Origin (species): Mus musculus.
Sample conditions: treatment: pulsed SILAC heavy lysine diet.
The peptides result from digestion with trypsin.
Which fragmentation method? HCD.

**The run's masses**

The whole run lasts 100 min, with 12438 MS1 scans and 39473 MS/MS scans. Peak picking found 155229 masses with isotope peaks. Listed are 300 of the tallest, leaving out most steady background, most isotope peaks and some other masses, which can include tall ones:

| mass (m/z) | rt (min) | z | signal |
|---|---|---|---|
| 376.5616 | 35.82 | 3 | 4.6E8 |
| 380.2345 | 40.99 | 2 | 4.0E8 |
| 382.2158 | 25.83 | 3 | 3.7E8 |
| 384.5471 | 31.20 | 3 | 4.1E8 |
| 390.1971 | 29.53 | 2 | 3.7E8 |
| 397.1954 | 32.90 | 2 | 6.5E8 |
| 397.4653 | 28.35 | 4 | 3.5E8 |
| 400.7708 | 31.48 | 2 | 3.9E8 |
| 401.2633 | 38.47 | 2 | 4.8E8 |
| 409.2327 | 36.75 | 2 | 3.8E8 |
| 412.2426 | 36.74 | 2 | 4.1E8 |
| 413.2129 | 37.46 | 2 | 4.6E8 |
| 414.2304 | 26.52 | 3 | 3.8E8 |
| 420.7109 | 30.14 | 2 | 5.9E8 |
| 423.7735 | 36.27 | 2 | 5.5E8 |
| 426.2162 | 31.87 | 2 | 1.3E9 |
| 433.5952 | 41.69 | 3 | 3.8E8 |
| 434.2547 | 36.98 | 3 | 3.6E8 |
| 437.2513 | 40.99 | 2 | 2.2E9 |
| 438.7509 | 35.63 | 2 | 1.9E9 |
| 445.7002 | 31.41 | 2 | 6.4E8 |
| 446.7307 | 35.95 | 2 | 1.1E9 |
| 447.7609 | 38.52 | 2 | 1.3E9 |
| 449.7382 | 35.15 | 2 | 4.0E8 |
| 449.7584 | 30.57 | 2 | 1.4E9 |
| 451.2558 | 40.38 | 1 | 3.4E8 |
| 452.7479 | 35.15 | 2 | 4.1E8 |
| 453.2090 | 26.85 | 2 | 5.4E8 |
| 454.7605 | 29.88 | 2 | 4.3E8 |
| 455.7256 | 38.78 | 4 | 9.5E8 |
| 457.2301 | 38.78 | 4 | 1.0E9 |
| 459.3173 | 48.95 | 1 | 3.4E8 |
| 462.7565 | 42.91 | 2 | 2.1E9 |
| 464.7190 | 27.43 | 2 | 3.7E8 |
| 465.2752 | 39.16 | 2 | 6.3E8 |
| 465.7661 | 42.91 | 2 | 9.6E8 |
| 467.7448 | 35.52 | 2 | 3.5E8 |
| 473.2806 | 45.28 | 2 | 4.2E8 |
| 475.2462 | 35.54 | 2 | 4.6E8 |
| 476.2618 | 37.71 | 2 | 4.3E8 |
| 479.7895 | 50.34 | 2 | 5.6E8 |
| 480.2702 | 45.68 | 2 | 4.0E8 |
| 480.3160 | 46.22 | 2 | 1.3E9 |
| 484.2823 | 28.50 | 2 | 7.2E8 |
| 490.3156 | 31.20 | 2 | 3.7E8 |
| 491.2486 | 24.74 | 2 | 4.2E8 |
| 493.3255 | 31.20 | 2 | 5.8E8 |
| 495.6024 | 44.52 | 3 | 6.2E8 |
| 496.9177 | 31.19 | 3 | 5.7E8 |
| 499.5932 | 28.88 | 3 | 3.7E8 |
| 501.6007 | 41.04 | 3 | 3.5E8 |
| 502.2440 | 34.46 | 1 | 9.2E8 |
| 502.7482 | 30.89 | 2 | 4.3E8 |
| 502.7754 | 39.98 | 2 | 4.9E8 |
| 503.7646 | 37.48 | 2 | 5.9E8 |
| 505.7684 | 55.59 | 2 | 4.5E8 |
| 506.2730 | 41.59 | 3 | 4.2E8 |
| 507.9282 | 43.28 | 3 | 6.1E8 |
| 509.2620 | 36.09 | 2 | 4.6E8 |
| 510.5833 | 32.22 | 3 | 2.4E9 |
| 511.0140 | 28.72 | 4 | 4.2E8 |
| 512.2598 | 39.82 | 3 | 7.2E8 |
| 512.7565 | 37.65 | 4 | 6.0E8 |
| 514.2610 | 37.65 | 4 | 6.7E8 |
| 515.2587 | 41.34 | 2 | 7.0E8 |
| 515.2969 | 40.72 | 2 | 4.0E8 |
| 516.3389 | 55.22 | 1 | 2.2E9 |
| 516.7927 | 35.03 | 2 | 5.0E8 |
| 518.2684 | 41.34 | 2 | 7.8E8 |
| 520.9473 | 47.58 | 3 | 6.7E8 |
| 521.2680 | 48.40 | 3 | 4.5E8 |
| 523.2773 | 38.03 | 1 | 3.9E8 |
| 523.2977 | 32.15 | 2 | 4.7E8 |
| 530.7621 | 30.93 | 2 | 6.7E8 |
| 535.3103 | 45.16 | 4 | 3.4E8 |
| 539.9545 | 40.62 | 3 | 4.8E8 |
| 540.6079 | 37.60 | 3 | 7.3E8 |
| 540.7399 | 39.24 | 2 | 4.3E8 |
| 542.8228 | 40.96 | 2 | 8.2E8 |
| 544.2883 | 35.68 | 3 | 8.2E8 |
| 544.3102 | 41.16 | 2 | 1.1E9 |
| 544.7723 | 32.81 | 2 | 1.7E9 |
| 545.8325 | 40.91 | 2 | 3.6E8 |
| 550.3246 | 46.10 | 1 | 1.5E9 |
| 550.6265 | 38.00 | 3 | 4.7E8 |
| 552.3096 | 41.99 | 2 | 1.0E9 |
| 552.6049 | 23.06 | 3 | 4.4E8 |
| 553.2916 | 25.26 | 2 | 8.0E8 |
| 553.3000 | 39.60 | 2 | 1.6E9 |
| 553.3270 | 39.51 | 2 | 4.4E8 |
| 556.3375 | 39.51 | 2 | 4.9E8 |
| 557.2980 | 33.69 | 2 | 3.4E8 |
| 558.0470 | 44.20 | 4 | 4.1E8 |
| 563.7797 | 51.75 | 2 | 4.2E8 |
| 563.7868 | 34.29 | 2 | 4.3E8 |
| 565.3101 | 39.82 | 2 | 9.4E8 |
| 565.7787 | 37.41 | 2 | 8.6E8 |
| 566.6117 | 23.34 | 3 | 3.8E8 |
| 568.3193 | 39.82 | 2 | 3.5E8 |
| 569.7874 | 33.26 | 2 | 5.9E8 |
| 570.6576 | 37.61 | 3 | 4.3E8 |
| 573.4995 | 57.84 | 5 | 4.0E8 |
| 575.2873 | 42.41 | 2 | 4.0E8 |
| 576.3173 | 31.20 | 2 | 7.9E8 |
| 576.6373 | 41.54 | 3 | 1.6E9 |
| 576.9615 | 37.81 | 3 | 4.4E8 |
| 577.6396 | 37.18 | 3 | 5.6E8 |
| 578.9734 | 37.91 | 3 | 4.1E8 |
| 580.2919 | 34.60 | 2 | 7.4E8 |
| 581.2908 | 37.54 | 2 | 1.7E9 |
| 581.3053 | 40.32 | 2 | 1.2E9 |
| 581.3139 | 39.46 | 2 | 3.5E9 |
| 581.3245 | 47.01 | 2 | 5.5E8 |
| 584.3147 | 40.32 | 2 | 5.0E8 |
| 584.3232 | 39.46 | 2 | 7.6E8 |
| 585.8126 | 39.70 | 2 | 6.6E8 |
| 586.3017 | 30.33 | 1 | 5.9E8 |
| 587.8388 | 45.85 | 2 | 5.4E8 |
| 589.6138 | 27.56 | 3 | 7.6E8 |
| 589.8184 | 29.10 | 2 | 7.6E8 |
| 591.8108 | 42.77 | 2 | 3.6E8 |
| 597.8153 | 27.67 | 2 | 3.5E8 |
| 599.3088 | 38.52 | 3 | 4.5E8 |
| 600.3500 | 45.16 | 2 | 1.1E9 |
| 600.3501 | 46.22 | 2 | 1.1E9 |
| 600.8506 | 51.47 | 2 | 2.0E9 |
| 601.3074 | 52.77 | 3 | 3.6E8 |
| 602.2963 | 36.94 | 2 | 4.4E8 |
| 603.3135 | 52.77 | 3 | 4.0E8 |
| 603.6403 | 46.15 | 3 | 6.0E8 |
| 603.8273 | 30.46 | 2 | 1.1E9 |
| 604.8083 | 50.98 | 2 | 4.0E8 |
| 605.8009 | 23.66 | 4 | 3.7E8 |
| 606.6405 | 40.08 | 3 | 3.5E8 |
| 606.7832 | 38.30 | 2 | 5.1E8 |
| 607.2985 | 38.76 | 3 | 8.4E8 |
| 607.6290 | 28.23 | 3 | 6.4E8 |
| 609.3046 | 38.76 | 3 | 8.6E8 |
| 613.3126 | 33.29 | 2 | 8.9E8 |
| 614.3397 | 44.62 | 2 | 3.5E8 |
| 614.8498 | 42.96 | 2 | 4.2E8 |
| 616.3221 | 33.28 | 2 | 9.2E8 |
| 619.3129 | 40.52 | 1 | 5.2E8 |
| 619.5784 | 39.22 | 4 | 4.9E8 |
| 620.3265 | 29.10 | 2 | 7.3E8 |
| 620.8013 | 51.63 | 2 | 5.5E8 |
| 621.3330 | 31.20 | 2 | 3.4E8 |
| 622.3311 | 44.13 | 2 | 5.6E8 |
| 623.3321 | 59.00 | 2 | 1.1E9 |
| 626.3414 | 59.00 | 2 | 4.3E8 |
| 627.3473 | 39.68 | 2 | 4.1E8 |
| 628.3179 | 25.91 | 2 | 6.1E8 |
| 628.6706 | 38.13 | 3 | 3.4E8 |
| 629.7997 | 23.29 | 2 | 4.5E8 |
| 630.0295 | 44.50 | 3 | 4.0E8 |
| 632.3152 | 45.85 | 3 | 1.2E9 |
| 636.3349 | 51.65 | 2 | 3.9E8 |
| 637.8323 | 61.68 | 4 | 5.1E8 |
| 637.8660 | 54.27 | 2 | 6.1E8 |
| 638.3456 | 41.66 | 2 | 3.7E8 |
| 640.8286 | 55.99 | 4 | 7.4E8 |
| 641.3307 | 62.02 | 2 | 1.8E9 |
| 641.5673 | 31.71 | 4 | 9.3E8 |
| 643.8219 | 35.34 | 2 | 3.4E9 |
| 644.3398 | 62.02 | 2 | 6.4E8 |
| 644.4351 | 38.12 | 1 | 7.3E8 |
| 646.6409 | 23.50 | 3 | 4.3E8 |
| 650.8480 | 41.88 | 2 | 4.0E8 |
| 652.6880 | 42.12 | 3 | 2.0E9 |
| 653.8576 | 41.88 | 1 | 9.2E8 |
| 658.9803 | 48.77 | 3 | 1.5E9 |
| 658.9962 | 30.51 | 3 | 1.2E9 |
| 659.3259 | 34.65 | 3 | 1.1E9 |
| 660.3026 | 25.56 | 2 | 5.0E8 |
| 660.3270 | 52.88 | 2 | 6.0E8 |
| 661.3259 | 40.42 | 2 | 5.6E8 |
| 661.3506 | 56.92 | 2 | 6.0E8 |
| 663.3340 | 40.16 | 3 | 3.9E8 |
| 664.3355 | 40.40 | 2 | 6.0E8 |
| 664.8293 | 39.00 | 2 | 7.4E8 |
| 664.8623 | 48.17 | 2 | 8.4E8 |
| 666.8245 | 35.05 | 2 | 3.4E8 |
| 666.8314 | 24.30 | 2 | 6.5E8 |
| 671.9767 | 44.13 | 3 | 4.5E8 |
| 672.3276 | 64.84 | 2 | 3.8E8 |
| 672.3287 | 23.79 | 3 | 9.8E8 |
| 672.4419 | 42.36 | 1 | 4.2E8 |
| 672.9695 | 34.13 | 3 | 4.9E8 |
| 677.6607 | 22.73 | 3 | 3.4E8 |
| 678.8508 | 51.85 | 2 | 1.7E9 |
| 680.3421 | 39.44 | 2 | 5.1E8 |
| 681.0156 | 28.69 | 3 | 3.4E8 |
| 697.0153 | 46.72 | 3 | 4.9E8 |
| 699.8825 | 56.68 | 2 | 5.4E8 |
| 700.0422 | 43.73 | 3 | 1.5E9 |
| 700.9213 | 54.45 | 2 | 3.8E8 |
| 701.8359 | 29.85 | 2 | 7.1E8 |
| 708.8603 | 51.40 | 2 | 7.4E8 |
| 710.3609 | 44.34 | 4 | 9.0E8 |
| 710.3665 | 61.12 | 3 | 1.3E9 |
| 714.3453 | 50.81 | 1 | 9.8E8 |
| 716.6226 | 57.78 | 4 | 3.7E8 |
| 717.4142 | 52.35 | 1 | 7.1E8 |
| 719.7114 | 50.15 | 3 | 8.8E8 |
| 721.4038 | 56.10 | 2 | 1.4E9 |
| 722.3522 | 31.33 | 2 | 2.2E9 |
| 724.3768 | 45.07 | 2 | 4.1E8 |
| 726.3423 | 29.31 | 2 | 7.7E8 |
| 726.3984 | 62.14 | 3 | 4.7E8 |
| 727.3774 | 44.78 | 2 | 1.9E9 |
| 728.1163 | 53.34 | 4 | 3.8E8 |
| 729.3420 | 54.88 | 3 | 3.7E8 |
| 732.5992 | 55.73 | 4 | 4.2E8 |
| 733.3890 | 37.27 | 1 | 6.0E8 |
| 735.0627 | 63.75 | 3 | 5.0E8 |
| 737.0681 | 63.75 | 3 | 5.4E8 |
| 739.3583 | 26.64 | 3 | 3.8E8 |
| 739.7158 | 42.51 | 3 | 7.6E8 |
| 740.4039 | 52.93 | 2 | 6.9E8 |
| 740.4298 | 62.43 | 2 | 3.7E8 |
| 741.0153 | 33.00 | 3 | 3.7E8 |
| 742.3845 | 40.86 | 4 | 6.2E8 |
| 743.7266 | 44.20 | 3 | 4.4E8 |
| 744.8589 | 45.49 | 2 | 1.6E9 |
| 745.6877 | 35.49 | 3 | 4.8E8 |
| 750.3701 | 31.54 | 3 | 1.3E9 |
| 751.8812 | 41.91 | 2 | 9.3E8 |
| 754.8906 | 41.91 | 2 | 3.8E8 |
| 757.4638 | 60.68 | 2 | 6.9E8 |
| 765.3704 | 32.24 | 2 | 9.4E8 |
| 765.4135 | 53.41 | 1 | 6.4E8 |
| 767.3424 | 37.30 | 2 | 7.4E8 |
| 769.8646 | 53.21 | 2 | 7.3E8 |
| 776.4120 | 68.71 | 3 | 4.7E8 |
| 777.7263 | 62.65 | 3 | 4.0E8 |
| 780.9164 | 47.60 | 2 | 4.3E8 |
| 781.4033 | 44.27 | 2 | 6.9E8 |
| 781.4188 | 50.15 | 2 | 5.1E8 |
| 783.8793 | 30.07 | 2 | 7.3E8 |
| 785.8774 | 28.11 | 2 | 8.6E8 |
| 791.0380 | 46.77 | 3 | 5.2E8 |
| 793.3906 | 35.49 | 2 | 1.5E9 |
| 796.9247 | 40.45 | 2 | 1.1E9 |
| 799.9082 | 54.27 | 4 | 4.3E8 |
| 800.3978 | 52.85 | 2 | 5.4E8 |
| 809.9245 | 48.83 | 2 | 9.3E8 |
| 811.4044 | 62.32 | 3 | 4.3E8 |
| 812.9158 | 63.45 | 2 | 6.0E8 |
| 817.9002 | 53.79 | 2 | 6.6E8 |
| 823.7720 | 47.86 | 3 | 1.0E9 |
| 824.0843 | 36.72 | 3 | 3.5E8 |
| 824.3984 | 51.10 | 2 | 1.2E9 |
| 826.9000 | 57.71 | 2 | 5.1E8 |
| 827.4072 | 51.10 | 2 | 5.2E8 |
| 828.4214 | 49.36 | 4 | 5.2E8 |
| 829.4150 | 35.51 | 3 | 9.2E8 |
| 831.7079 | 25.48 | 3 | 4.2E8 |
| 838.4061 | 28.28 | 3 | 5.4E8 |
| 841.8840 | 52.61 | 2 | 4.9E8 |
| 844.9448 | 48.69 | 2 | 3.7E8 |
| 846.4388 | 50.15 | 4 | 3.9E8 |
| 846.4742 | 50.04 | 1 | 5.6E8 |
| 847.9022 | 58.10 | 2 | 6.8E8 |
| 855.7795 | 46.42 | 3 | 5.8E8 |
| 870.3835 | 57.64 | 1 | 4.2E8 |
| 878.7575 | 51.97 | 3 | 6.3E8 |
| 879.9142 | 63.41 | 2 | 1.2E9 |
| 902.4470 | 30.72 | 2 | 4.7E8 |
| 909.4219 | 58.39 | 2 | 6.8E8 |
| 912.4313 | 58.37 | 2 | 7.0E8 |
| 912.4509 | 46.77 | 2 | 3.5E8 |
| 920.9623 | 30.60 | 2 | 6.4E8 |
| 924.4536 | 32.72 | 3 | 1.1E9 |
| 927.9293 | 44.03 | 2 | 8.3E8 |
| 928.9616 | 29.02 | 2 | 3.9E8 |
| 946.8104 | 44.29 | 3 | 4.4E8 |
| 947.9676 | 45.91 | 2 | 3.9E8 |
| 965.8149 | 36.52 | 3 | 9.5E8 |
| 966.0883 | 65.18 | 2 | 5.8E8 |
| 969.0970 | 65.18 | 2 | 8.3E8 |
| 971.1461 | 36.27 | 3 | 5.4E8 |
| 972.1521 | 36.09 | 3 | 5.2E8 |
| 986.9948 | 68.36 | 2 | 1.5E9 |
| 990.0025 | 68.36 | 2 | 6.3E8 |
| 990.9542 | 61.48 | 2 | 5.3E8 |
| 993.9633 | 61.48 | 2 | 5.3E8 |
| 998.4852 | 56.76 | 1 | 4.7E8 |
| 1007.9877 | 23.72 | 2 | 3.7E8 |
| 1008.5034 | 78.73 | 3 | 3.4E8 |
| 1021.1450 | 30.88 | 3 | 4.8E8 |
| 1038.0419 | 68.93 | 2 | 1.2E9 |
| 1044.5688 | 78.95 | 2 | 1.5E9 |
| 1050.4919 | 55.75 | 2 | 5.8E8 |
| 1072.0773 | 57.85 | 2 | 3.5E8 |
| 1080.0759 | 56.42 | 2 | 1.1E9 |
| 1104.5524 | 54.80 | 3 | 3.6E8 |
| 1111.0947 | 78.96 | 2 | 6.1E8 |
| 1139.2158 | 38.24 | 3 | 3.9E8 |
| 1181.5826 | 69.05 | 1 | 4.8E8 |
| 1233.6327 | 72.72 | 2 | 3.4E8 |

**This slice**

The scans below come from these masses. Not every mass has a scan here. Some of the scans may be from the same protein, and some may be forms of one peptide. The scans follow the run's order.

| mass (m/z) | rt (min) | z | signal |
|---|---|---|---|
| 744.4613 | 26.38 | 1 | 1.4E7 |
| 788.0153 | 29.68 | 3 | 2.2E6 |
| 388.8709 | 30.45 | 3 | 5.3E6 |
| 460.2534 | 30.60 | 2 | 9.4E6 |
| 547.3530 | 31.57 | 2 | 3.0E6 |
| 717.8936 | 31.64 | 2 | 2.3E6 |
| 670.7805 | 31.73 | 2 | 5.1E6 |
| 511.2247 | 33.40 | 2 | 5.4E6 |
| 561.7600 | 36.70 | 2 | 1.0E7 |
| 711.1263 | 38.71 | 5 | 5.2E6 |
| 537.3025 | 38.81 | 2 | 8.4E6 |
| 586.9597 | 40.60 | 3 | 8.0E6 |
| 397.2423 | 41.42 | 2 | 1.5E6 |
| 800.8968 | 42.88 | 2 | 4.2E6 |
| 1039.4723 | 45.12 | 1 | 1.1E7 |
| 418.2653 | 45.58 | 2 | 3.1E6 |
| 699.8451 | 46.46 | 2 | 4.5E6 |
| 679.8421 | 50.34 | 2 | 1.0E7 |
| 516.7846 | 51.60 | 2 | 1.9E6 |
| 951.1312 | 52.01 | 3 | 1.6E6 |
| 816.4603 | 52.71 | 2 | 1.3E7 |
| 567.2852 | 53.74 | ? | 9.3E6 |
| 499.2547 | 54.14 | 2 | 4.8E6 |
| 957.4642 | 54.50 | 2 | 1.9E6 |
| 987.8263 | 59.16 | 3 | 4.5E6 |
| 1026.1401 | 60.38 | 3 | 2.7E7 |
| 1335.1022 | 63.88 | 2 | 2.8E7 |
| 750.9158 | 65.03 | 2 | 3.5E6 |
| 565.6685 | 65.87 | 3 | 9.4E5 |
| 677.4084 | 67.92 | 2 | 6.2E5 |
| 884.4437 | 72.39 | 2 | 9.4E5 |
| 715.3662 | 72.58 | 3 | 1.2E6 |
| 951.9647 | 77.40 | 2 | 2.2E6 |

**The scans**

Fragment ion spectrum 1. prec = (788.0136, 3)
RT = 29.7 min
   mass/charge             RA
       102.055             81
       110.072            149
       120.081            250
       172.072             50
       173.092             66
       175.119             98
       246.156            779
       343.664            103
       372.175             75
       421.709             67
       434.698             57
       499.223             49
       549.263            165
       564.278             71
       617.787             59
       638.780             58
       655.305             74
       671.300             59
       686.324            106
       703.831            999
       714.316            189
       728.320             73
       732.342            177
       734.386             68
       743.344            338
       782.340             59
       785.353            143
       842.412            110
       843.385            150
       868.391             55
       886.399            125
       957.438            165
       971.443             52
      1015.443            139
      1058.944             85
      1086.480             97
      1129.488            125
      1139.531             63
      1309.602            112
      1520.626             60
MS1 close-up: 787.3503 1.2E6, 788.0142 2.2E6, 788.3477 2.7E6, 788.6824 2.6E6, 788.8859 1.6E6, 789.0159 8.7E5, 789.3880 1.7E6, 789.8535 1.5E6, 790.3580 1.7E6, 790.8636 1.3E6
Peptide call: REQAGGDATENFEDVGHSTDAR
Reliability: 99%
From: Cytochrome b5 (Cyb5a, P56395)
Explained peaks:
102.06 → imm. E
110.07 → imm. H
120.08 → imm. F
173.09 → internal-AT
175.12 → y1+
246.16 → y2+
343.66 → y6++
372.18 → y7++
421.71 → y8++
434.70 → b9-H2O++
499.22 → b10-H2O++
549.26 → y5+
638.78 → b12++
686.32 → y6+
714.32 → b7+
743.34 → y7+
782.34 → prec-NH3+++
785.35 → b8+
842.41 → y8+
868.39 → b9-H2O+
886.40 → b9+
957.44 → y9+
1015.44 → b10+
1058.94 → b20++
1086.48 → y10+
1129.49 → b11+
1520.63 → b14+

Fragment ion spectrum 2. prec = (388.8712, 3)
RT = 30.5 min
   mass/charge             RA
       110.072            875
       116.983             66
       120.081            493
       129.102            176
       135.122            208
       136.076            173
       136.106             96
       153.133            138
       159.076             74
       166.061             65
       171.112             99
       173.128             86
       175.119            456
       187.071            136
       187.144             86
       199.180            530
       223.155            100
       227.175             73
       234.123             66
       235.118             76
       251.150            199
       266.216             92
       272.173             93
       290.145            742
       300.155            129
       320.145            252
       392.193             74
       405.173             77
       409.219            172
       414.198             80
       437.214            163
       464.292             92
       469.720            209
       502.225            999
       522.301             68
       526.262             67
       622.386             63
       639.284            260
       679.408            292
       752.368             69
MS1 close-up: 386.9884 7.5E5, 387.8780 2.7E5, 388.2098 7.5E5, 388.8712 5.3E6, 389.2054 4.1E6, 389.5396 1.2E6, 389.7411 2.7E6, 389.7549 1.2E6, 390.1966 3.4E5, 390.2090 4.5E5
Peptide call: IIGELHPDDR
Reliability: 99%
From: Cytochrome b5 (Cyb5a, P56395)
Explained peaks:
110.07 → imm. H
159.08 → internal-GE-CO
171.11 → internal-IG
175.12 → y1+
187.07 → internal-GE
199.18 → a2+
223.16 → internal-LH-CO
227.18 → b2+
235.12 → internal-HP
251.15 → internal-LH
290.15 → y2+
300.16 → internal-IGE
320.15 → y5++
405.17 → y3+
437.21 → internal-GELH
469.72 → y8++
502.23 → y4+
526.26 → y9++
639.28 → y5+
752.37 → y6+

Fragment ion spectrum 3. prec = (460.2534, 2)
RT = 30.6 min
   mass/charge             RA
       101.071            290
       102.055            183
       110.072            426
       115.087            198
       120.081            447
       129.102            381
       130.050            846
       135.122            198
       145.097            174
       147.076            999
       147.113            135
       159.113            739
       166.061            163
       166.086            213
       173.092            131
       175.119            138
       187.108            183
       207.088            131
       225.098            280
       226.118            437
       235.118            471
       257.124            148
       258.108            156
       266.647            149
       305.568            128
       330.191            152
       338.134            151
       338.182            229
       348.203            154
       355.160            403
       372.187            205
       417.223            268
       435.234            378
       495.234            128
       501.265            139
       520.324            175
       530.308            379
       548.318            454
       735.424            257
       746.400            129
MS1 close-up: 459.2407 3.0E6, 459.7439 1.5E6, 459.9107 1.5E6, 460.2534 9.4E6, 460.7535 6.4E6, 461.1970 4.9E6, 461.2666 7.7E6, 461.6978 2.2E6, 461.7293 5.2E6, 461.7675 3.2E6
Peptide call: LPHSLPQQ
Reliability: 95%
From: ATP synthase F(0) complex subunit 8 (Mtatp8, P03930)
Explained peaks:
101.07 → imm. Q
110.07 → imm. H
130.05 → y1-NH3+
147.08 → y1+
207.09 → internal-HS-H2O
225.10 → internal-HS
226.12 → internal-PQ
235.12 → internal-PH
257.12 → y2-H2O+
258.11 → y2-NH3+
330.19 → b3-H2O+
338.18 → internal-HSL
348.20 → b3+
355.16 → y3-NH3+
372.19 → y3+
417.22 → b4-H2O+
435.23 → b4+
520.32 → a5+
530.31 → b5-H2O+
548.32 → b5+

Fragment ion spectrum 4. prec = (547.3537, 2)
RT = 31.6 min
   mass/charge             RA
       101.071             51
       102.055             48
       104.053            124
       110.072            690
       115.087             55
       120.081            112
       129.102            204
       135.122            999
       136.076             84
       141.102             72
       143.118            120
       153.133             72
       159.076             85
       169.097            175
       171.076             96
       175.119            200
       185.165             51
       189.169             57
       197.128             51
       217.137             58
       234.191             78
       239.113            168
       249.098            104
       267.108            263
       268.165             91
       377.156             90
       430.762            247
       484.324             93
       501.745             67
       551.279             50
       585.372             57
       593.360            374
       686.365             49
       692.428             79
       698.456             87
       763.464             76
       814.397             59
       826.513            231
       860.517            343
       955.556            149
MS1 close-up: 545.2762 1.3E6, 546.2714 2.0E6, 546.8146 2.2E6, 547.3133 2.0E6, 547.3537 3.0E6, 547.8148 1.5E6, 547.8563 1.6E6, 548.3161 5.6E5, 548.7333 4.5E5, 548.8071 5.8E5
Peptide call: K(+6)VPAVPETLK(+6)
Reliability: 99%
From: Large ribosomal subunit protein uL30 (Rpl7, P14148)
Explained peaks:
102.06 → imm. E
135.12 → y1-H2O+
153.13 → y1+
234.19 → b2+
268.17 → internal-VPA
430.76 → y8++
484.32 → b5-NH3+
593.36 → y5+
692.43 → y6+
763.46 → y7+
860.52 → y8+

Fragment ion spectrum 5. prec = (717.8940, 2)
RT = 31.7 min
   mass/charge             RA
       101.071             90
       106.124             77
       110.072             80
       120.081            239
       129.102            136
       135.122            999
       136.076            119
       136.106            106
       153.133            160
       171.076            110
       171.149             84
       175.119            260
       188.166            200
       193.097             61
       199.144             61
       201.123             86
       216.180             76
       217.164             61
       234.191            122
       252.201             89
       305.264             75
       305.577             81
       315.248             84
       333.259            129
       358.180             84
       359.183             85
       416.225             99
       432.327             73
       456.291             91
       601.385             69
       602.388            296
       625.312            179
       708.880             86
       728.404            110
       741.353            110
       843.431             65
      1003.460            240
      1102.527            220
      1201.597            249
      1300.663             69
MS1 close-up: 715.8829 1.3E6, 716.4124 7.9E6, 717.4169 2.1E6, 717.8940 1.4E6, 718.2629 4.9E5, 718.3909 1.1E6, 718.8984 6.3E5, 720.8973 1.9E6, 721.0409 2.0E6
Peptide call: K(+6)VVVC(cam)DNGTGFVK(+6)
Reliability: 99%
From: Actin-related protein 2 (Actr2, P61161)
Explained peaks:
120.08 → imm. F
135.12 → y1-H2O+
136.11 → y1-NH3+
153.13 → y1+
171.15 → internal-VV-CO
199.14 → internal-VV
216.18 → b2-H2O+
217.16 → b2-NH3+
234.19 → b2+
252.20 → y2+
305.26 → a3+
315.25 → b3-H2O+
333.26 → b3+
432.33 → b4+
456.29 → y4+
728.40 → y7+
843.43 → y8+
1003.46 → y9+
1102.53 → y10+
1201.60 → y11+
1300.66 → y12+

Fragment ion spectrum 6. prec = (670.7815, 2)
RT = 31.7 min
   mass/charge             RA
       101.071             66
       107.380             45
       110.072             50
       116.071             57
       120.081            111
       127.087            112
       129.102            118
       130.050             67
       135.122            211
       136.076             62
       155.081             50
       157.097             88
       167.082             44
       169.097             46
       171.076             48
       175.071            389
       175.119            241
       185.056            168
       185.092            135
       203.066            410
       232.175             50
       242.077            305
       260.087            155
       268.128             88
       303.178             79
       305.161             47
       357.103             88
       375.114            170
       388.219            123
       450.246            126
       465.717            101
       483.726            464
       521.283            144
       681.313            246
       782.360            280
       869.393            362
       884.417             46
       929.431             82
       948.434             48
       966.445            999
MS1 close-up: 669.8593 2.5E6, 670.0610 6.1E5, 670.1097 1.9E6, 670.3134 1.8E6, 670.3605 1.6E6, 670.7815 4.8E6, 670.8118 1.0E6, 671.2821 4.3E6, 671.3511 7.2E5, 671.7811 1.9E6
Peptide call: DSGDPSTC(cam)AFQR
Reliability: 99%
From: Secreted phosphoprotein 24 (Spp2, Q8K1I3)
Explained peaks:
101.07 → imm. Q
120.08 → imm. F
157.10 → internal-PS-CO
167.08 → internal-PS-H2O
175.07 → a2+
175.12 → y1+
185.06 → b2-H2O+
185.09 → internal-PS
203.07 → b2+
242.08 → b3-H2O+
260.09 → b3+
303.18 → y2+
357.10 → b4-H2O+
375.11 → b4+
450.25 → y3+
483.73 → y8++
521.28 → y4+
681.31 → y5+
782.36 → y6+
869.39 → y7+
948.43 → y8-H2O+
966.45 → y8+

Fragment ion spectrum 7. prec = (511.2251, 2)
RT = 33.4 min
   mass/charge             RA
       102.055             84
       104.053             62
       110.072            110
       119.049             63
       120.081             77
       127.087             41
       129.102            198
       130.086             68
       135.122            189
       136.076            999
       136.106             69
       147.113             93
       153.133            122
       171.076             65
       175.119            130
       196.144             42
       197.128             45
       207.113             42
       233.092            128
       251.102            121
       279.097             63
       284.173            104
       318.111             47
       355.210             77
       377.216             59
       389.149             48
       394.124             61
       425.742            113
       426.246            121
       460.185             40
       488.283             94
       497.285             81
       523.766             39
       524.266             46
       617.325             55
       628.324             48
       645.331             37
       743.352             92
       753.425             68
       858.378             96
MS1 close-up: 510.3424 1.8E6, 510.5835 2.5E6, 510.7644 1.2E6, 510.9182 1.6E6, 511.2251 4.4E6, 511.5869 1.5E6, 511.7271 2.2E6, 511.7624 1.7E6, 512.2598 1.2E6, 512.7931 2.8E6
Peptide call: YDDMAAAMK(+6)
Reliability: 99%
From: 14-3-3 protein beta/alpha (Ywhab, Q9CQV8) (or a close relative)
Explained peaks:
104.05 → imm. M
135.12 → y1-H2O+
136.08 → imm. Y
136.11 → y1-NH3+
153.13 → y1+
251.10 → a2+
279.10 → b2+
284.17 → y2+
318.11 → internal-DMA
355.21 → y3+
389.15 → internal-DMAA
394.12 → b3+
426.25 → y4+
497.29 → y5+
628.32 → y6+
743.35 → y7+
858.38 → y8+

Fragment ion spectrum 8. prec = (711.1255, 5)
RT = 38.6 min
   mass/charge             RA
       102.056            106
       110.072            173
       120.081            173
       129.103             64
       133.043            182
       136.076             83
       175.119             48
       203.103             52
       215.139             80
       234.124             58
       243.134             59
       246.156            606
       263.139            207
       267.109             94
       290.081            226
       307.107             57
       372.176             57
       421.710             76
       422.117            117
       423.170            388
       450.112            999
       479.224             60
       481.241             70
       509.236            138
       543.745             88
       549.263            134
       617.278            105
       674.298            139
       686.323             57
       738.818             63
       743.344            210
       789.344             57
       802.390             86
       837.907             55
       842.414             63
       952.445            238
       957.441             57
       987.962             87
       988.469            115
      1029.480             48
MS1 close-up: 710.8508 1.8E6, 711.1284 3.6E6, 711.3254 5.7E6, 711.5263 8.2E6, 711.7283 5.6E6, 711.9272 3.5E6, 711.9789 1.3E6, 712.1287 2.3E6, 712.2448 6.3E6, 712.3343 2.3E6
Against scan 1, this peptide measures about 1189.57 Da heavier. Recurring here: that scan's y1+, y2+, y5+, y6+, y7+, y8+, y8++ and y9+.
Peptide call: LEEHPGGEEVLREQAGGDATENFEDVGHSTDAR
Reliability: 99%
From: Cytochrome b5 (Cyb5a, P56395)
Explained peaks:
102.06 → imm. E
110.07 → imm. H
120.08 → imm. F
175.12 → y1+
215.14 → a2+
243.13 → b2+
246.16 → y2+
267.11 → internal-EH
372.18 → b3+
421.71 → y8++
479.22 → y9++
481.24 → a4+
509.24 → b4+
543.75 → y10++
549.26 → y5+
617.28 → y11++
674.30 → y12++
686.32 → y6+
738.82 → y13++
743.34 → y7+
789.34 → y14++
802.39 → b14++
837.91 → b15++
842.41 → y8+
952.45 → b18++
957.44 → y9+
987.96 → b19++
988.47 → b19++ M+1
1029.48 → b20-H2O++

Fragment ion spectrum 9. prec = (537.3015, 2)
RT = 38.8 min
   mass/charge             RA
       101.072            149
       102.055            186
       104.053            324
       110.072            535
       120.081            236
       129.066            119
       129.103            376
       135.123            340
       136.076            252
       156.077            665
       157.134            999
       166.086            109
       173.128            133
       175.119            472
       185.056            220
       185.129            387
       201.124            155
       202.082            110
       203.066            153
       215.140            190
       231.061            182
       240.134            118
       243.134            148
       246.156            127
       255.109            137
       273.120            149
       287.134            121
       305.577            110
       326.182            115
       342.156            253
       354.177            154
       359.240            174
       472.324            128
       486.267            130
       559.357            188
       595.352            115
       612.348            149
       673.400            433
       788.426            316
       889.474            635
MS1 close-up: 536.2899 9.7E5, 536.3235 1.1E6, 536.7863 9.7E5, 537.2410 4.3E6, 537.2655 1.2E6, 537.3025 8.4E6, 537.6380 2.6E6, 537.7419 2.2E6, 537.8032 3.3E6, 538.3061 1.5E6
Peptide call: ALTDNSLIAR
Reliability: 99%
From: Large ribosomal subunit protein uL30 (Rpl7, P14148)
Explained peaks:
157.13 → a2+
175.12 → y1+
185.13 → b2+
246.16 → y2+
359.24 → y3+
472.32 → y4+
559.36 → y5+
673.40 → y6+
788.43 → y7+
889.47 → y8+

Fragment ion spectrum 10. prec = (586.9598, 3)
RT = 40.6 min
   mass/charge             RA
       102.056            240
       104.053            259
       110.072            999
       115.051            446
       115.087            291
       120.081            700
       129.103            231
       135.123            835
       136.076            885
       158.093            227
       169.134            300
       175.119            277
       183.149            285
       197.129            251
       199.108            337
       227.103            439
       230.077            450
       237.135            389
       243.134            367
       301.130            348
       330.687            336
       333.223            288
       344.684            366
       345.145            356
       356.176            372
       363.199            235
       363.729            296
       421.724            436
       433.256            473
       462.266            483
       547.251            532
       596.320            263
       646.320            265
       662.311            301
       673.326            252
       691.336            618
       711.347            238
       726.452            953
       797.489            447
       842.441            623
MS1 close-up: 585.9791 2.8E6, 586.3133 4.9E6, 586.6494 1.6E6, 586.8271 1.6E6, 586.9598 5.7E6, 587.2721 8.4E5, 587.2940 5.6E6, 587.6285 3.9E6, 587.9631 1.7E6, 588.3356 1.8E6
Peptide call: GGDPTK(+6)EPEPVVHYDI
Reliability: 90%
From: NADH dehydrogenase [ubiquinone] 1 beta subcomplex subunit 8, mitochondrial (Ndufb8, Q9D6J5)
Explained peaks:
102.06 → imm. E
110.07 → imm. H
115.05 → b2+
136.08 → imm. Y
230.08 → b3+
333.22 → internal-PTK(+6)
421.72 → y7++
433.26 → internal-PVVH
462.27 → internal-PTK(+6)E
547.25 → y4+
596.32 → internal-PVVHY
646.32 → y5+
673.33 → b7-H2O+
691.34 → b7+
711.35 → internal-PVVHYD
842.44 → y7+

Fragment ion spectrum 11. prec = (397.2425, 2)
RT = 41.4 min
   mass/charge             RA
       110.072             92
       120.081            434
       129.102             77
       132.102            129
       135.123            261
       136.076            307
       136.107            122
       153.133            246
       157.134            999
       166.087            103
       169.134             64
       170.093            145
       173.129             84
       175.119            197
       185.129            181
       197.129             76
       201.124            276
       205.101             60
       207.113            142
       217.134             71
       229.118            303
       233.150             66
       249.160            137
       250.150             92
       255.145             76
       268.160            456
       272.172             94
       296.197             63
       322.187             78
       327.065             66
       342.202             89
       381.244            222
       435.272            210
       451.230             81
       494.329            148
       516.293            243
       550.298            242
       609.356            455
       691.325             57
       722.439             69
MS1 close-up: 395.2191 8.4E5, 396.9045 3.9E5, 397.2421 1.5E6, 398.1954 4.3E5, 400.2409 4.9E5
Peptide call: ALDLLDK(+6)
Reliability: 50%
Lower-ranked matches: ALDLIDK(+6) (prob. 50%)
From: Casein kinase II subunit alpha' (Csnk2a2, O54833) (or a close relative)
Explained peaks (first sequence):
135.12 → y1-H2O+
136.11 → y1-NH3+
153.13 → y1+
157.13 → a2+
185.13 → b2+
201.12 → internal-LD-CO
229.12 → internal-LD
250.15 → y2-H2O+
268.16 → y2+
342.20 → internal-LDL
381.24 → y3+
494.33 → y4+
609.36 → y5+
722.44 → y6+

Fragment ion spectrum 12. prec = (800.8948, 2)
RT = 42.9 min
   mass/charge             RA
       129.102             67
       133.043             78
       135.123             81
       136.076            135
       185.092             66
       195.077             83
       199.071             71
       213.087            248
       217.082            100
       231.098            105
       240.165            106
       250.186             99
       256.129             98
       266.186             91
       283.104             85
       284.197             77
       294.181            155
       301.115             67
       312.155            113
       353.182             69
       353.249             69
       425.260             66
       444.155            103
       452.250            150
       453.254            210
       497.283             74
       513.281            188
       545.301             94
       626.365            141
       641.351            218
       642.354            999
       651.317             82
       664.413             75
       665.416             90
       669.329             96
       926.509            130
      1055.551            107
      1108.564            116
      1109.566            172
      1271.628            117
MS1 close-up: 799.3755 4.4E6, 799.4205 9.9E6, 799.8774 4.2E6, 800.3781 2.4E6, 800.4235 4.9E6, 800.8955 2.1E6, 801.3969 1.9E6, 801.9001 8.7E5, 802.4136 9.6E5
Peptide call: ETVSEESNVLC(cam)LSK(+6)
Reliability: 99%
From: Elongation factor 2 (Eef2, P58252)
Explained peaks:
133.04 → imm. C(cam)
135.12 → y1-H2O+
213.09 → b2-H2O+
231.10 → b2+
240.17 → y2+
312.16 → b3-H2O+
353.25 → y3+
513.28 → y4+
626.37 → y5+
926.51 → y8+
1055.55 → y9+
1271.63 → y11+

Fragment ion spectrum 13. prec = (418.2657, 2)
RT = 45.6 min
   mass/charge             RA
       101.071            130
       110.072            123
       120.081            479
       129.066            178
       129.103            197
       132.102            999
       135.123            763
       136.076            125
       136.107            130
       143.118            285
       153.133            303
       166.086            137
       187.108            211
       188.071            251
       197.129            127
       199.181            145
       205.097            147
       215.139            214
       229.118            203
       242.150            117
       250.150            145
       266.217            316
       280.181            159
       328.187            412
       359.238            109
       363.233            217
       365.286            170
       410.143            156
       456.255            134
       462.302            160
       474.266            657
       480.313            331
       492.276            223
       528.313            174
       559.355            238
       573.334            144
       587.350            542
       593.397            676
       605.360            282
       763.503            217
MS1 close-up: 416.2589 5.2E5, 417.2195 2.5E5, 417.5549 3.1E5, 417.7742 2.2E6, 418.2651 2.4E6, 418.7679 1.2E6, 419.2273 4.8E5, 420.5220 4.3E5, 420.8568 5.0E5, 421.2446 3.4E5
Peptide call: ELVEVLK(+6)
Reliability: 50%
Lower-ranked matches: ELVEVIK(+6) (prob. 50%)
From: NADH dehydrogenase [ubiquinone] 1 alpha subcomplex subunit 12 (Ndufa12, Q7TMF3) (or a close relative)
Explained peaks (first sequence):
135.12 → y1-H2O+
136.11 → y1-NH3+
153.13 → y1+
215.14 → a2+
266.22 → y2+
365.29 → y3+
593.40 → y5+

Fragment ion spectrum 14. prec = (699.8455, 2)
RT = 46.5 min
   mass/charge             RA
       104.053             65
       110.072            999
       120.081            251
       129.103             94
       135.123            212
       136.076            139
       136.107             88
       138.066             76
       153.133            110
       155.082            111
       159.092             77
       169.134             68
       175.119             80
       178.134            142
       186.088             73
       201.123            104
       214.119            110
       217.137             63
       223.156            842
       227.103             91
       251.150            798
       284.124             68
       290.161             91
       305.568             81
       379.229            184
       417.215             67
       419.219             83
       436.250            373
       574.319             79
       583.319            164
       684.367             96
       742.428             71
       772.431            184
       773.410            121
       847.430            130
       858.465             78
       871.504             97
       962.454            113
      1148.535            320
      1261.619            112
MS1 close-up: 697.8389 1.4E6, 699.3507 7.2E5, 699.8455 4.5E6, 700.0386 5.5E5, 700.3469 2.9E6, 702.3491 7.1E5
Peptide call: HLWDYTFGPEK(+6)
Reliability: 99%
From: Actin-related protein 2 (Actr2, P61161)
Explained peaks:
110.07 → imm. H
120.08 → imm. F
135.12 → y1-H2O+
136.08 → imm. Y
136.11 → y1-NH3+
153.13 → y1+
155.08 → internal-GP
159.09 → imm. W
223.16 → a2+
227.10 → internal-PE
251.15 → b2+
284.12 → internal-GPE
379.23 → y3+
419.22 → b3-H2O+
436.25 → y4+
583.32 → y5+
684.37 → y6+
847.43 → y7+
962.45 → y8+
1148.54 → y9+
1261.62 → y10+

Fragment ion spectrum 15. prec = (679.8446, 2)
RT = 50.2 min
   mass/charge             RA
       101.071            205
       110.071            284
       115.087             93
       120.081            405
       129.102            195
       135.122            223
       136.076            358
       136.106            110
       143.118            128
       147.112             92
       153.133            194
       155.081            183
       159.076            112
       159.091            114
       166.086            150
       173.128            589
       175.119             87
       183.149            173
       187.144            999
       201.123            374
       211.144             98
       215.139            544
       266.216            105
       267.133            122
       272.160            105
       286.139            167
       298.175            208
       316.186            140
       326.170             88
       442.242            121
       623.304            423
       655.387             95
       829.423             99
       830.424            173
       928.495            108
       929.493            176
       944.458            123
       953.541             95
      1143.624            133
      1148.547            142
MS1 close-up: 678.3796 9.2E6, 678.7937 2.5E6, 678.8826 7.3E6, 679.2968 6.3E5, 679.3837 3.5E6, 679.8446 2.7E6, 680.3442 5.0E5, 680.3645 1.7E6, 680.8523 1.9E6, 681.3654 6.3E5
Peptide call: IPGFC(cam)EGGFQIK(+6)
Reliability: 99%
From: Serine incorporator 3 (Serinc3, Q9QZI9)
Explained peaks:
101.07 → imm. Q
120.08 → imm. F
135.12 → y1-H2O+
136.11 → y1-NH3+
153.13 → y1+
183.15 → a2+
211.14 → b2+
266.22 → y2+
623.30 → y11++
655.39 → y6+
944.46 → y8+
1148.55 → y10+

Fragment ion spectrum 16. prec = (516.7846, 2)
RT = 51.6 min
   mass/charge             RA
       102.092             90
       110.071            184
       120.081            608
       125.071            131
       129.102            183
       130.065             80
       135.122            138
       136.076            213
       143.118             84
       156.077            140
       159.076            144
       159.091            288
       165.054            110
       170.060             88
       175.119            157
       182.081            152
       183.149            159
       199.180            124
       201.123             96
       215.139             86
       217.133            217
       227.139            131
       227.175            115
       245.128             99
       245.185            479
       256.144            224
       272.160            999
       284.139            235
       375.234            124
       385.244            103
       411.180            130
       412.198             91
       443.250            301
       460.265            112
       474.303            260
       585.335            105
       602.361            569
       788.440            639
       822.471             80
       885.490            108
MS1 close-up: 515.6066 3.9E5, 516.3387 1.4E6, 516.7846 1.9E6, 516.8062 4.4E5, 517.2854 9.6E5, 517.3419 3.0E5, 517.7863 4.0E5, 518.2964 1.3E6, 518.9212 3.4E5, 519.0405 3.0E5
Peptide call: FPWQVSLR
Reliability: 99%
From: Transmembrane protease serine 9 (Tmprss9, P69525)
Explained peaks:
120.08 → imm. F
159.09 → imm. W
175.12 → y1+
201.12 → internal-SL
217.13 → a2+
245.13 → b2+
256.14 → internal-PW-CO
284.14 → internal-PW
375.23 → y3+
412.20 → internal-PWQ
443.25 → y7++
474.30 → y4+
585.34 → y5-NH3+
602.36 → y5+
788.44 → y6+
885.49 → y7+

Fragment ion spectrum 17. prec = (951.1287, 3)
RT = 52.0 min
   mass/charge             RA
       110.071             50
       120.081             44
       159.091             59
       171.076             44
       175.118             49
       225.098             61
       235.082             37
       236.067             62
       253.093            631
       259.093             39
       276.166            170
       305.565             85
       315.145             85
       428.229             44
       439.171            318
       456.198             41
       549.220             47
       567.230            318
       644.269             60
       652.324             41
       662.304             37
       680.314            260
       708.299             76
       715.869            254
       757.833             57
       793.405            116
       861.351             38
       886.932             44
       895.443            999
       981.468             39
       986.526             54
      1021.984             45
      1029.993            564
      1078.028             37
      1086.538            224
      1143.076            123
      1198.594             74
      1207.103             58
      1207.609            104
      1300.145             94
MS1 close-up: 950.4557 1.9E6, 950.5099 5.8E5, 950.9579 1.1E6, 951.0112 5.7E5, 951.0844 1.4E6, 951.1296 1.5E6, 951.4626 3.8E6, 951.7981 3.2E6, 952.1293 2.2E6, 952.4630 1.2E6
Peptide call: DHWQILPGDPFDNSSRPSQVVAETR
Reliability: 90%
From: Elongation factor 2 (Eef2, P58252)
Explained peaks:
110.07 → imm. H
120.08 → imm. F
159.09 → imm. W
175.12 → y1+
225.10 → a2+
235.08 → b2-H2O+
253.09 → b2+
276.17 → y2+
315.15 → internal-WQ
428.23 → internal-WQI
439.17 → b3+
549.22 → b4-H2O+
567.23 → b4+
662.30 → b5-H2O+
680.31 → b5+
715.87 → y13++
793.41 → b6+
886.93 → y16-NH3++
895.44 → y16++
981.47 → y18++
986.53 → y9+
1029.99 → y19++
1078.03 → y20-NH3++
1086.54 → y20++
1143.08 → y21++
1198.59 → y22-NH3++
1207.10 → y22++
1207.61 → y22++ M+1
1300.15 → y23++

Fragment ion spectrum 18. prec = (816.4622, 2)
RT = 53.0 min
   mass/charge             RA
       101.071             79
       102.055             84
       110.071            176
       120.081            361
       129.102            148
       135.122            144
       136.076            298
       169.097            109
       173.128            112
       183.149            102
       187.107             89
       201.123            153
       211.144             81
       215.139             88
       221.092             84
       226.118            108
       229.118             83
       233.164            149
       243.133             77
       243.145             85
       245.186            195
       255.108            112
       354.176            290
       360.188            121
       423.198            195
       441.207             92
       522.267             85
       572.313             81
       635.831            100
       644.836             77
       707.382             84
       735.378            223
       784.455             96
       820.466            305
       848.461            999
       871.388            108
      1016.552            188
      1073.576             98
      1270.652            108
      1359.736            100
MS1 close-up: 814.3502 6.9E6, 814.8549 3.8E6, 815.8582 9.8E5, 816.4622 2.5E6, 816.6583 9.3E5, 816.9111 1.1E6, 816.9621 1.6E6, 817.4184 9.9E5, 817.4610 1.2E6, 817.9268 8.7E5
Peptide call: SRNITYLPAGQSVLL
Reliability: 99%
From: Prohibitin 1 (Phb1, P67778)
Explained peaks:
101.07 → imm. Q
136.08 → imm. Y
226.12 → internal-PAG
245.19 → y2+
354.18 → internal-PAGQ
441.21 → internal-PAGQS
572.31 → b5+
635.83 → b12-H2O++
644.84 → b12++
707.38 → a6+
735.38 → b6+
784.46 → y8+
820.47 → a7+
848.46 → b7+
1016.55 → b9+
1073.58 → b10+
1270.65 → b12-H2O+

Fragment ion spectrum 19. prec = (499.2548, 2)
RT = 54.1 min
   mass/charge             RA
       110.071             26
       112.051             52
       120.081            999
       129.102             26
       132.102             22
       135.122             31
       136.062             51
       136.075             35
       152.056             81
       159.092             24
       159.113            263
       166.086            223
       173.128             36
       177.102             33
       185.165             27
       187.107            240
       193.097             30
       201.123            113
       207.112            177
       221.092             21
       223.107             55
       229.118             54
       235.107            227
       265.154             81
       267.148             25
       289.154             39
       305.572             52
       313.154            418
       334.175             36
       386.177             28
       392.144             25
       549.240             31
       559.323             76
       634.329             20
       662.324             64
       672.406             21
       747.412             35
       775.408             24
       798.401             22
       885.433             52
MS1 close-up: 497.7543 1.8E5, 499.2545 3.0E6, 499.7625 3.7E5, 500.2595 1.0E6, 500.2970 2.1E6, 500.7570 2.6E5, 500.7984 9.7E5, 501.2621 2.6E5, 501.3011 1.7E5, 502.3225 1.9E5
Peptide call: RNDYLLGF
Reliability: 70%
From: Secreted phosphoprotein 24 (Spp2, Q8K1I3), if the peptide is right
Explained peaks:
120.08 → imm. F
136.08 → imm. Y
166.09 → y1+
223.11 → y2+
386.18 → b3+
549.24 → b4+
634.33 → a5+
662.32 → b5+
747.41 → a6+
775.41 → b6+

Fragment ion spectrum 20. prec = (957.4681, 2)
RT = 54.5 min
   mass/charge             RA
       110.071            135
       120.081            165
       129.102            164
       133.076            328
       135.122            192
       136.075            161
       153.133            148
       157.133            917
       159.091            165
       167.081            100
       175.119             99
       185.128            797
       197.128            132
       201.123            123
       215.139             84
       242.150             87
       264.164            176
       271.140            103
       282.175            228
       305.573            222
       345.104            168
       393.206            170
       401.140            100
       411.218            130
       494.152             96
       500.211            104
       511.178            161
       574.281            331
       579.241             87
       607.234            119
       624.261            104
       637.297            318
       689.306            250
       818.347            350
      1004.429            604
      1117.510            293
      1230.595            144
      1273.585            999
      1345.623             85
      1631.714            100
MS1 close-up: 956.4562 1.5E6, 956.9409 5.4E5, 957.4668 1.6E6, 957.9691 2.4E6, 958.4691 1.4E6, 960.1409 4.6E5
Peptide call: AIVGNNDLLWEDYEEK(+6)
Reliability: 99%
From: Bridging integrator 2 (Bin2, D3Z6Q9)
Explained peaks:
135.12 → y1-H2O+
136.08 → imm. Y
153.13 → y1+
157.13 → a2+
159.09 → imm. W
185.13 → b2+
264.16 → y2-H2O+
271.14 → internal-VGN
282.18 → y2+
393.21 → y3-H2O+
401.14 → internal-GNND
411.22 → y3+
574.28 → y4+
689.31 → y5+
818.35 → y6+
1004.43 → y7+
1117.51 → y8+
1230.60 → y9+
1345.62 → y10+

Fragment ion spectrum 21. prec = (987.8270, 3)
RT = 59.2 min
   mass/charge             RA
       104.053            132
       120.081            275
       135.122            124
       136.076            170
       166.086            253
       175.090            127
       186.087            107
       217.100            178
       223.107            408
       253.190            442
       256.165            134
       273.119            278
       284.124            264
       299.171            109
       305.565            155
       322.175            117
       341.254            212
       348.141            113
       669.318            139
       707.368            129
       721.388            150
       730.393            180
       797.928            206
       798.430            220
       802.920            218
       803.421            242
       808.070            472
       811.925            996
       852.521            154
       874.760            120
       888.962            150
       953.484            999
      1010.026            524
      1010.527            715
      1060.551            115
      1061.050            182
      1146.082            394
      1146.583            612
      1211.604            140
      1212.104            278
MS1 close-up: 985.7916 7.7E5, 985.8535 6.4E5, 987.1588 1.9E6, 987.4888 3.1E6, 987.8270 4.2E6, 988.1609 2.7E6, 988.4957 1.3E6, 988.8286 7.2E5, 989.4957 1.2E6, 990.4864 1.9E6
Peptide call: none found

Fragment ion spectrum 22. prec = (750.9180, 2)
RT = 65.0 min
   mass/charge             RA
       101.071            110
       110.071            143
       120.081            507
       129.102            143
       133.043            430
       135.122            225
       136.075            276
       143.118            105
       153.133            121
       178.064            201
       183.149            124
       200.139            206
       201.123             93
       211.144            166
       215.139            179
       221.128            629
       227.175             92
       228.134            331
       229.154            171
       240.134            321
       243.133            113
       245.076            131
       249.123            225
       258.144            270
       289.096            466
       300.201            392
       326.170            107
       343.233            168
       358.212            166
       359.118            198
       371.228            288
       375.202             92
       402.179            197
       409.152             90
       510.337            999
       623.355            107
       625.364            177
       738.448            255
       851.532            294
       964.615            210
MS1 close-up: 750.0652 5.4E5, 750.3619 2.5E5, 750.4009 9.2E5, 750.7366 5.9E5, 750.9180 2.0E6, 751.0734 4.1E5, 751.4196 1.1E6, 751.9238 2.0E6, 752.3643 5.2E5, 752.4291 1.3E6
Peptide call: TFC(cam)QLILDPIFK(+6)
Reliability: 99%
From: Elongation factor 2 (Eef2, P58252)
Explained peaks:
101.07 → imm. Q
120.08 → imm. F
133.04 → imm. C(cam)
135.12 → y1-H2O+
153.13 → y1+
183.15 → internal-PI-CO
211.14 → internal-PI
221.13 → a2+
227.18 → internal-LI
249.12 → b2+
289.10 → internal-C(cam)Q
300.20 → y2+
326.17 → internal-LDP
358.21 → internal-PIF
402.18 → internal-C(cam)QL
409.15 → b3+
510.34 → y4+
625.36 → y5+
738.45 → y6+
851.53 → y7+
964.62 → y8+

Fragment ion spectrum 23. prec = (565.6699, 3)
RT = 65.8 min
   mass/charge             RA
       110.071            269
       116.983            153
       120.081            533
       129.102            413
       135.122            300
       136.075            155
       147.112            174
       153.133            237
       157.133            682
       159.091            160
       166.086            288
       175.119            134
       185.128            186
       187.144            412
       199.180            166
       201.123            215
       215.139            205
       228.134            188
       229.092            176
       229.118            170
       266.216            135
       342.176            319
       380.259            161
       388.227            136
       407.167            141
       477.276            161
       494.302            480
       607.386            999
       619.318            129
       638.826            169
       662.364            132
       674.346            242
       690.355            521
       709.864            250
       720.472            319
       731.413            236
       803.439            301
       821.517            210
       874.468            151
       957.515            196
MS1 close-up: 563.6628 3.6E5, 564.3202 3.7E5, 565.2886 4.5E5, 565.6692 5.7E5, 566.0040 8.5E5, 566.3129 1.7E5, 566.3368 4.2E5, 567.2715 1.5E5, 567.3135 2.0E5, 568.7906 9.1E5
Peptide call: AIGPHDVLATLLNNLK(+6)
Reliability: 99%
From: Splicing factor 3B subunit 1 (Sf3b1, Q99NB9)
Explained peaks:
110.07 → imm. H
135.12 → y1-H2O+
153.13 → y1+
157.13 → a2+
185.13 → b2+
187.14 → internal-TL-CO
215.14 → internal-TL
228.13 → internal-LN
229.09 → internal-NN
266.22 → y2+
342.18 → internal-LNN
380.26 → y3+
407.17 → internal-GPHD
477.28 → y4-NH3+
494.30 → y4+
607.39 → y5+
662.36 → a7+
690.36 → b7+
720.47 → y6+
803.44 → b8+
821.52 → y7+
957.52 → b10-H2O+

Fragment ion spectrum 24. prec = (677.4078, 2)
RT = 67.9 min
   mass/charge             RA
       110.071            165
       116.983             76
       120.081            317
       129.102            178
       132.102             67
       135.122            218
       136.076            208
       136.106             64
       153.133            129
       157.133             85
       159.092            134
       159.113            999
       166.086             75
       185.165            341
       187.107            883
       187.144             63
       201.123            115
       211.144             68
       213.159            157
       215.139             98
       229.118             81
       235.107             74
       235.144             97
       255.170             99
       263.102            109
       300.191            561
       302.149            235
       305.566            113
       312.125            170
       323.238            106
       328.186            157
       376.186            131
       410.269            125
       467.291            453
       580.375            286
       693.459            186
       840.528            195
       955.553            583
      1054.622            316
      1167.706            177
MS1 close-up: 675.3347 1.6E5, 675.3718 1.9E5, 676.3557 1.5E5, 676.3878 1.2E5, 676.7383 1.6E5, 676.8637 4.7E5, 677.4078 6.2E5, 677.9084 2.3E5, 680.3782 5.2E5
Peptide call: SVLVDFLIGSGLK(+6)
Reliability: 99%
From: Inositol-3-phosphate synthase 1 (Isyna1, Q9JHU9)
Explained peaks:
120.08 → imm. F
135.12 → y1-H2O+
136.11 → y1-NH3+
153.13 → y1+
159.11 → a2+
185.17 → internal-VL-CO
187.11 → b2+
213.16 → internal-VL
235.11 → internal-DF-CO
263.10 → internal-DF
300.19 → b3+
323.24 → y3+
328.19 → internal-LVD
376.19 → internal-DFL
410.27 → y4+
467.29 → y5+
580.38 → y6+
693.46 → y7+
840.53 → y8+
955.55 → y9+
1054.62 → y10+
1167.71 → y11+

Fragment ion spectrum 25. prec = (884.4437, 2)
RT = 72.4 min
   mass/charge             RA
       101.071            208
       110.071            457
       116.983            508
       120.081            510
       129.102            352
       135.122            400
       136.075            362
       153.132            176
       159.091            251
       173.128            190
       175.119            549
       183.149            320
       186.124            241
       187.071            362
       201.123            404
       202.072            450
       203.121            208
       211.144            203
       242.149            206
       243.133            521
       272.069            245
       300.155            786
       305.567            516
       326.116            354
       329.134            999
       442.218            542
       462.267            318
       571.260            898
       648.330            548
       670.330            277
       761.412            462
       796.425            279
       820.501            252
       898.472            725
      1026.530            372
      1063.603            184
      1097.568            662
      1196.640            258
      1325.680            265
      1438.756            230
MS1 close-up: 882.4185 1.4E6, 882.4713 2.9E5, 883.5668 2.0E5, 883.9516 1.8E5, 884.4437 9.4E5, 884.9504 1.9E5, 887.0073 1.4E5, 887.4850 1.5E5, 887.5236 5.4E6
Peptide call: no reliable match

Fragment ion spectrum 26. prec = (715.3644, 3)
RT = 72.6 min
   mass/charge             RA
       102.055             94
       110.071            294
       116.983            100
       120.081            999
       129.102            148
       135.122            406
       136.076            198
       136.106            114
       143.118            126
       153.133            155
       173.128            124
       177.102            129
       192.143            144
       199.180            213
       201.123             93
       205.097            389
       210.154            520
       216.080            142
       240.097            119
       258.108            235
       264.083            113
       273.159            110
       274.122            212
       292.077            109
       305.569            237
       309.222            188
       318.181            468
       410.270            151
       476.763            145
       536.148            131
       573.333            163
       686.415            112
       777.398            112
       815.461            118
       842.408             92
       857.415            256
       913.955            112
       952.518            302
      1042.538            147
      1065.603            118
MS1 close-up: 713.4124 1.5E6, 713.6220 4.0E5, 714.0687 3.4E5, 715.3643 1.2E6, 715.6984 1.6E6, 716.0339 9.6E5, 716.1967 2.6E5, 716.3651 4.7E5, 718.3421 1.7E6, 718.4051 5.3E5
Peptide call: FGIIC(cam)MEDLIHEIYTVGK(+6)
Reliability: 99%
From: Large ribosomal subunit protein uL30 (Rpl7, P14148)
Explained peaks:
102.06 → imm. E
110.07 → imm. H
120.08 → imm. F
135.12 → y1-H2O+
136.08 → imm. Y
136.11 → y1-NH3+
153.13 → y1+
173.13 → internal-TV-CO
177.10 → a2+
192.14 → y2-H2O+
201.12 → internal-TV
205.10 → b2+
210.15 → y2+
264.08 → internal-C(cam)M-CO
274.12 → internal-IC(cam)
292.08 → internal-C(cam)M
309.22 → y3+
318.18 → b3+
410.27 → y4+
476.76 → y8++
536.15 → internal-C(cam)MED
573.33 → y5+
686.42 → y6+
777.40 → y13++
815.46 → y7+
857.42 → y14++
913.96 → y15++
952.52 → y8+
1065.60 → y9+

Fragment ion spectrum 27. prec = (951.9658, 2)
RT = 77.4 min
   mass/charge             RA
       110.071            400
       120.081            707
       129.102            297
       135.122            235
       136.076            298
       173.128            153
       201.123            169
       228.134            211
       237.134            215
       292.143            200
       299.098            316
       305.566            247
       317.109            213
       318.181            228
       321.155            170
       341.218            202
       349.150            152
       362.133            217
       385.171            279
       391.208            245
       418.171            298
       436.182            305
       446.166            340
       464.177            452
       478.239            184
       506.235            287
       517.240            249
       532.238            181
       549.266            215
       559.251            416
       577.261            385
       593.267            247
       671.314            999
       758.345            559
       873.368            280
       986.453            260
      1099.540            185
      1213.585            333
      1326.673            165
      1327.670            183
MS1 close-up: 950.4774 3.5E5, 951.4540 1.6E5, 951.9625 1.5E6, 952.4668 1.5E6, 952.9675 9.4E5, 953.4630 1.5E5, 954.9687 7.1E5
Peptide call: DGSGFLINLIDSPGHVDF
Reliability: 99%
From: Elongation factor 2 (Eef2, P58252)
Explained peaks:
110.07 → imm. H
120.08 → imm. F
228.13 → internal-IN
237.13 → internal-HV
292.14 → internal-PGH
299.10 → b4-H2O+
317.11 → b4+
318.18 → internal-GFL
341.22 → internal-LIN
349.15 → internal-GSGF
391.21 → internal-PGHV
436.18 → a5+
446.17 → b5-H2O+
464.18 → b5+
506.24 → internal-PGHVD
517.24 → y4+
549.27 → a6+
559.25 → b6-H2O+
577.26 → b6+
671.31 → y6+
758.35 → y7+
873.37 → y8+
986.45 → y9+
1099.54 → y10+
1213.59 → y11+
1326.67 → y12+
1327.67 → y12+ M+1

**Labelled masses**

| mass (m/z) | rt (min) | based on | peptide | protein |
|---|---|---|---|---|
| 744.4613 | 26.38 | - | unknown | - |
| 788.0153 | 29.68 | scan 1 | REQAGGDATENFEDVGHSTDAR | Cyb5a |
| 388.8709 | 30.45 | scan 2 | IIGELHPDDR | Cyb5a |
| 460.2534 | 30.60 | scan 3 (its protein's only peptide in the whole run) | LPHSLPQQ | Mtatp8 (rests on one peptide) |
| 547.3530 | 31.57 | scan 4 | K(+6)VPAVPETLK(+6) | Rpl7 |
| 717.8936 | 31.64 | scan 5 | K(+6)VVVC(cam)DNGTGFVK(+6) | Actr2 |
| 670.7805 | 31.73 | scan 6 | DSGDPSTC(cam)AFQR | Spp2 |
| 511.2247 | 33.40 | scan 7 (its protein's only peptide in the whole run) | YDDMAAAMK(+6) | Ywhab (or a close relative) (rests on one peptide) |
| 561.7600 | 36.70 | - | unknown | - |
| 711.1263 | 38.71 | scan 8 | LEEHPGGEEVLREQAGGDATENFEDVGHSTDAR | Cyb5a |
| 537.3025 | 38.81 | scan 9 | ALTDNSLIAR | Rpl7 |
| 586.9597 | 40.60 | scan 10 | GGDPTK(+6)EPEPVVHYDI | Ndufb8 |
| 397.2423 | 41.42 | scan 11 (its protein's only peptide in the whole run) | ALDLLDK(+6) (I or L uncertain) | Csnk2a2 (or a close relative) (rests on one peptide) |
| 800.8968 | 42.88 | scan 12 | ETVSEESNVLC(cam)LSK(+6) | Eef2 |
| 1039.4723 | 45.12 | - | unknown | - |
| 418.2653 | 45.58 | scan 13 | ELVEVLK(+6) (I or L uncertain) | Ndufa12 (or a close relative) |
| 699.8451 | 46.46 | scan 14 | HLWDYTFGPEK(+6) | Actr2 |
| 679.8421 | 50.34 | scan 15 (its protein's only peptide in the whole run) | IPGFC(cam)EGGFQIK(+6) | Serinc3 (rests on one peptide) |
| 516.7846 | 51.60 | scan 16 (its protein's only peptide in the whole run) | FPWQVSLR | Tmprss9 (rests on one peptide) |
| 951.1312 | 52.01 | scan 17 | DHWQILPGDPFDNSSRPSQVVAETR | Eef2 |
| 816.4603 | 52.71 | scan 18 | SRNITYLPAGQSVLL | Phb1 |
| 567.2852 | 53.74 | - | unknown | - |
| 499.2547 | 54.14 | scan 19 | RNDYLLGF (uncertain) | Spp2, if the peptide is right |
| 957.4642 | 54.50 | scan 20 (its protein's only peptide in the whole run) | AIVGNNDLLWEDYEEK(+6) | Bin2 (rests on one peptide) |
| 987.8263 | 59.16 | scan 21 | unknown | - |
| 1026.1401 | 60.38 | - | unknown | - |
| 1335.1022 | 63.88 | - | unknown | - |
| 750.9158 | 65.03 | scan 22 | TFC(cam)QLILDPIFK(+6) | Eef2 |
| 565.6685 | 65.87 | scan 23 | AIGPHDVLATLLNNLK(+6) | Sf3b1 |
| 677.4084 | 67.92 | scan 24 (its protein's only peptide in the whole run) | SVLVDFLIGSGLK(+6) | Isyna1 (rests on one peptide) |
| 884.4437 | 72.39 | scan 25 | unknown | - |
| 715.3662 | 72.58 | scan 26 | FGIIC(cam)MEDLIHEIYTVGK(+6) | Rpl7 |
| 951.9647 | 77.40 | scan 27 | DGSGFLINLIDSPGHVDF | Eef2 |

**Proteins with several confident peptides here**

- Scans 1, 2 and 8: 3 peptides of Cytochrome b5 (Cyb5a, P56395). These scans cover residues 41-73 and 80-89 of its 134 residues.
- Scans 4, 9 and 26: 3 peptides of Large ribosomal subunit protein uL30 (Rpl7, P14148). These scans cover residues 32-41, 190-199 and 204-221 of its 270 residues.
- Scans 5 and 14: 2 peptides of Actin-related protein 2 (Actr2, P61161). These scans cover residues 7-19 and 87-97 of its 394 residues.
- Scans 12, 17, 22 and 27: 4 peptides of Elongation factor 2 (Eef2, P58252). These scans cover residues 94-111, 288-299, 581-594 and 815-839 of its 858 residues.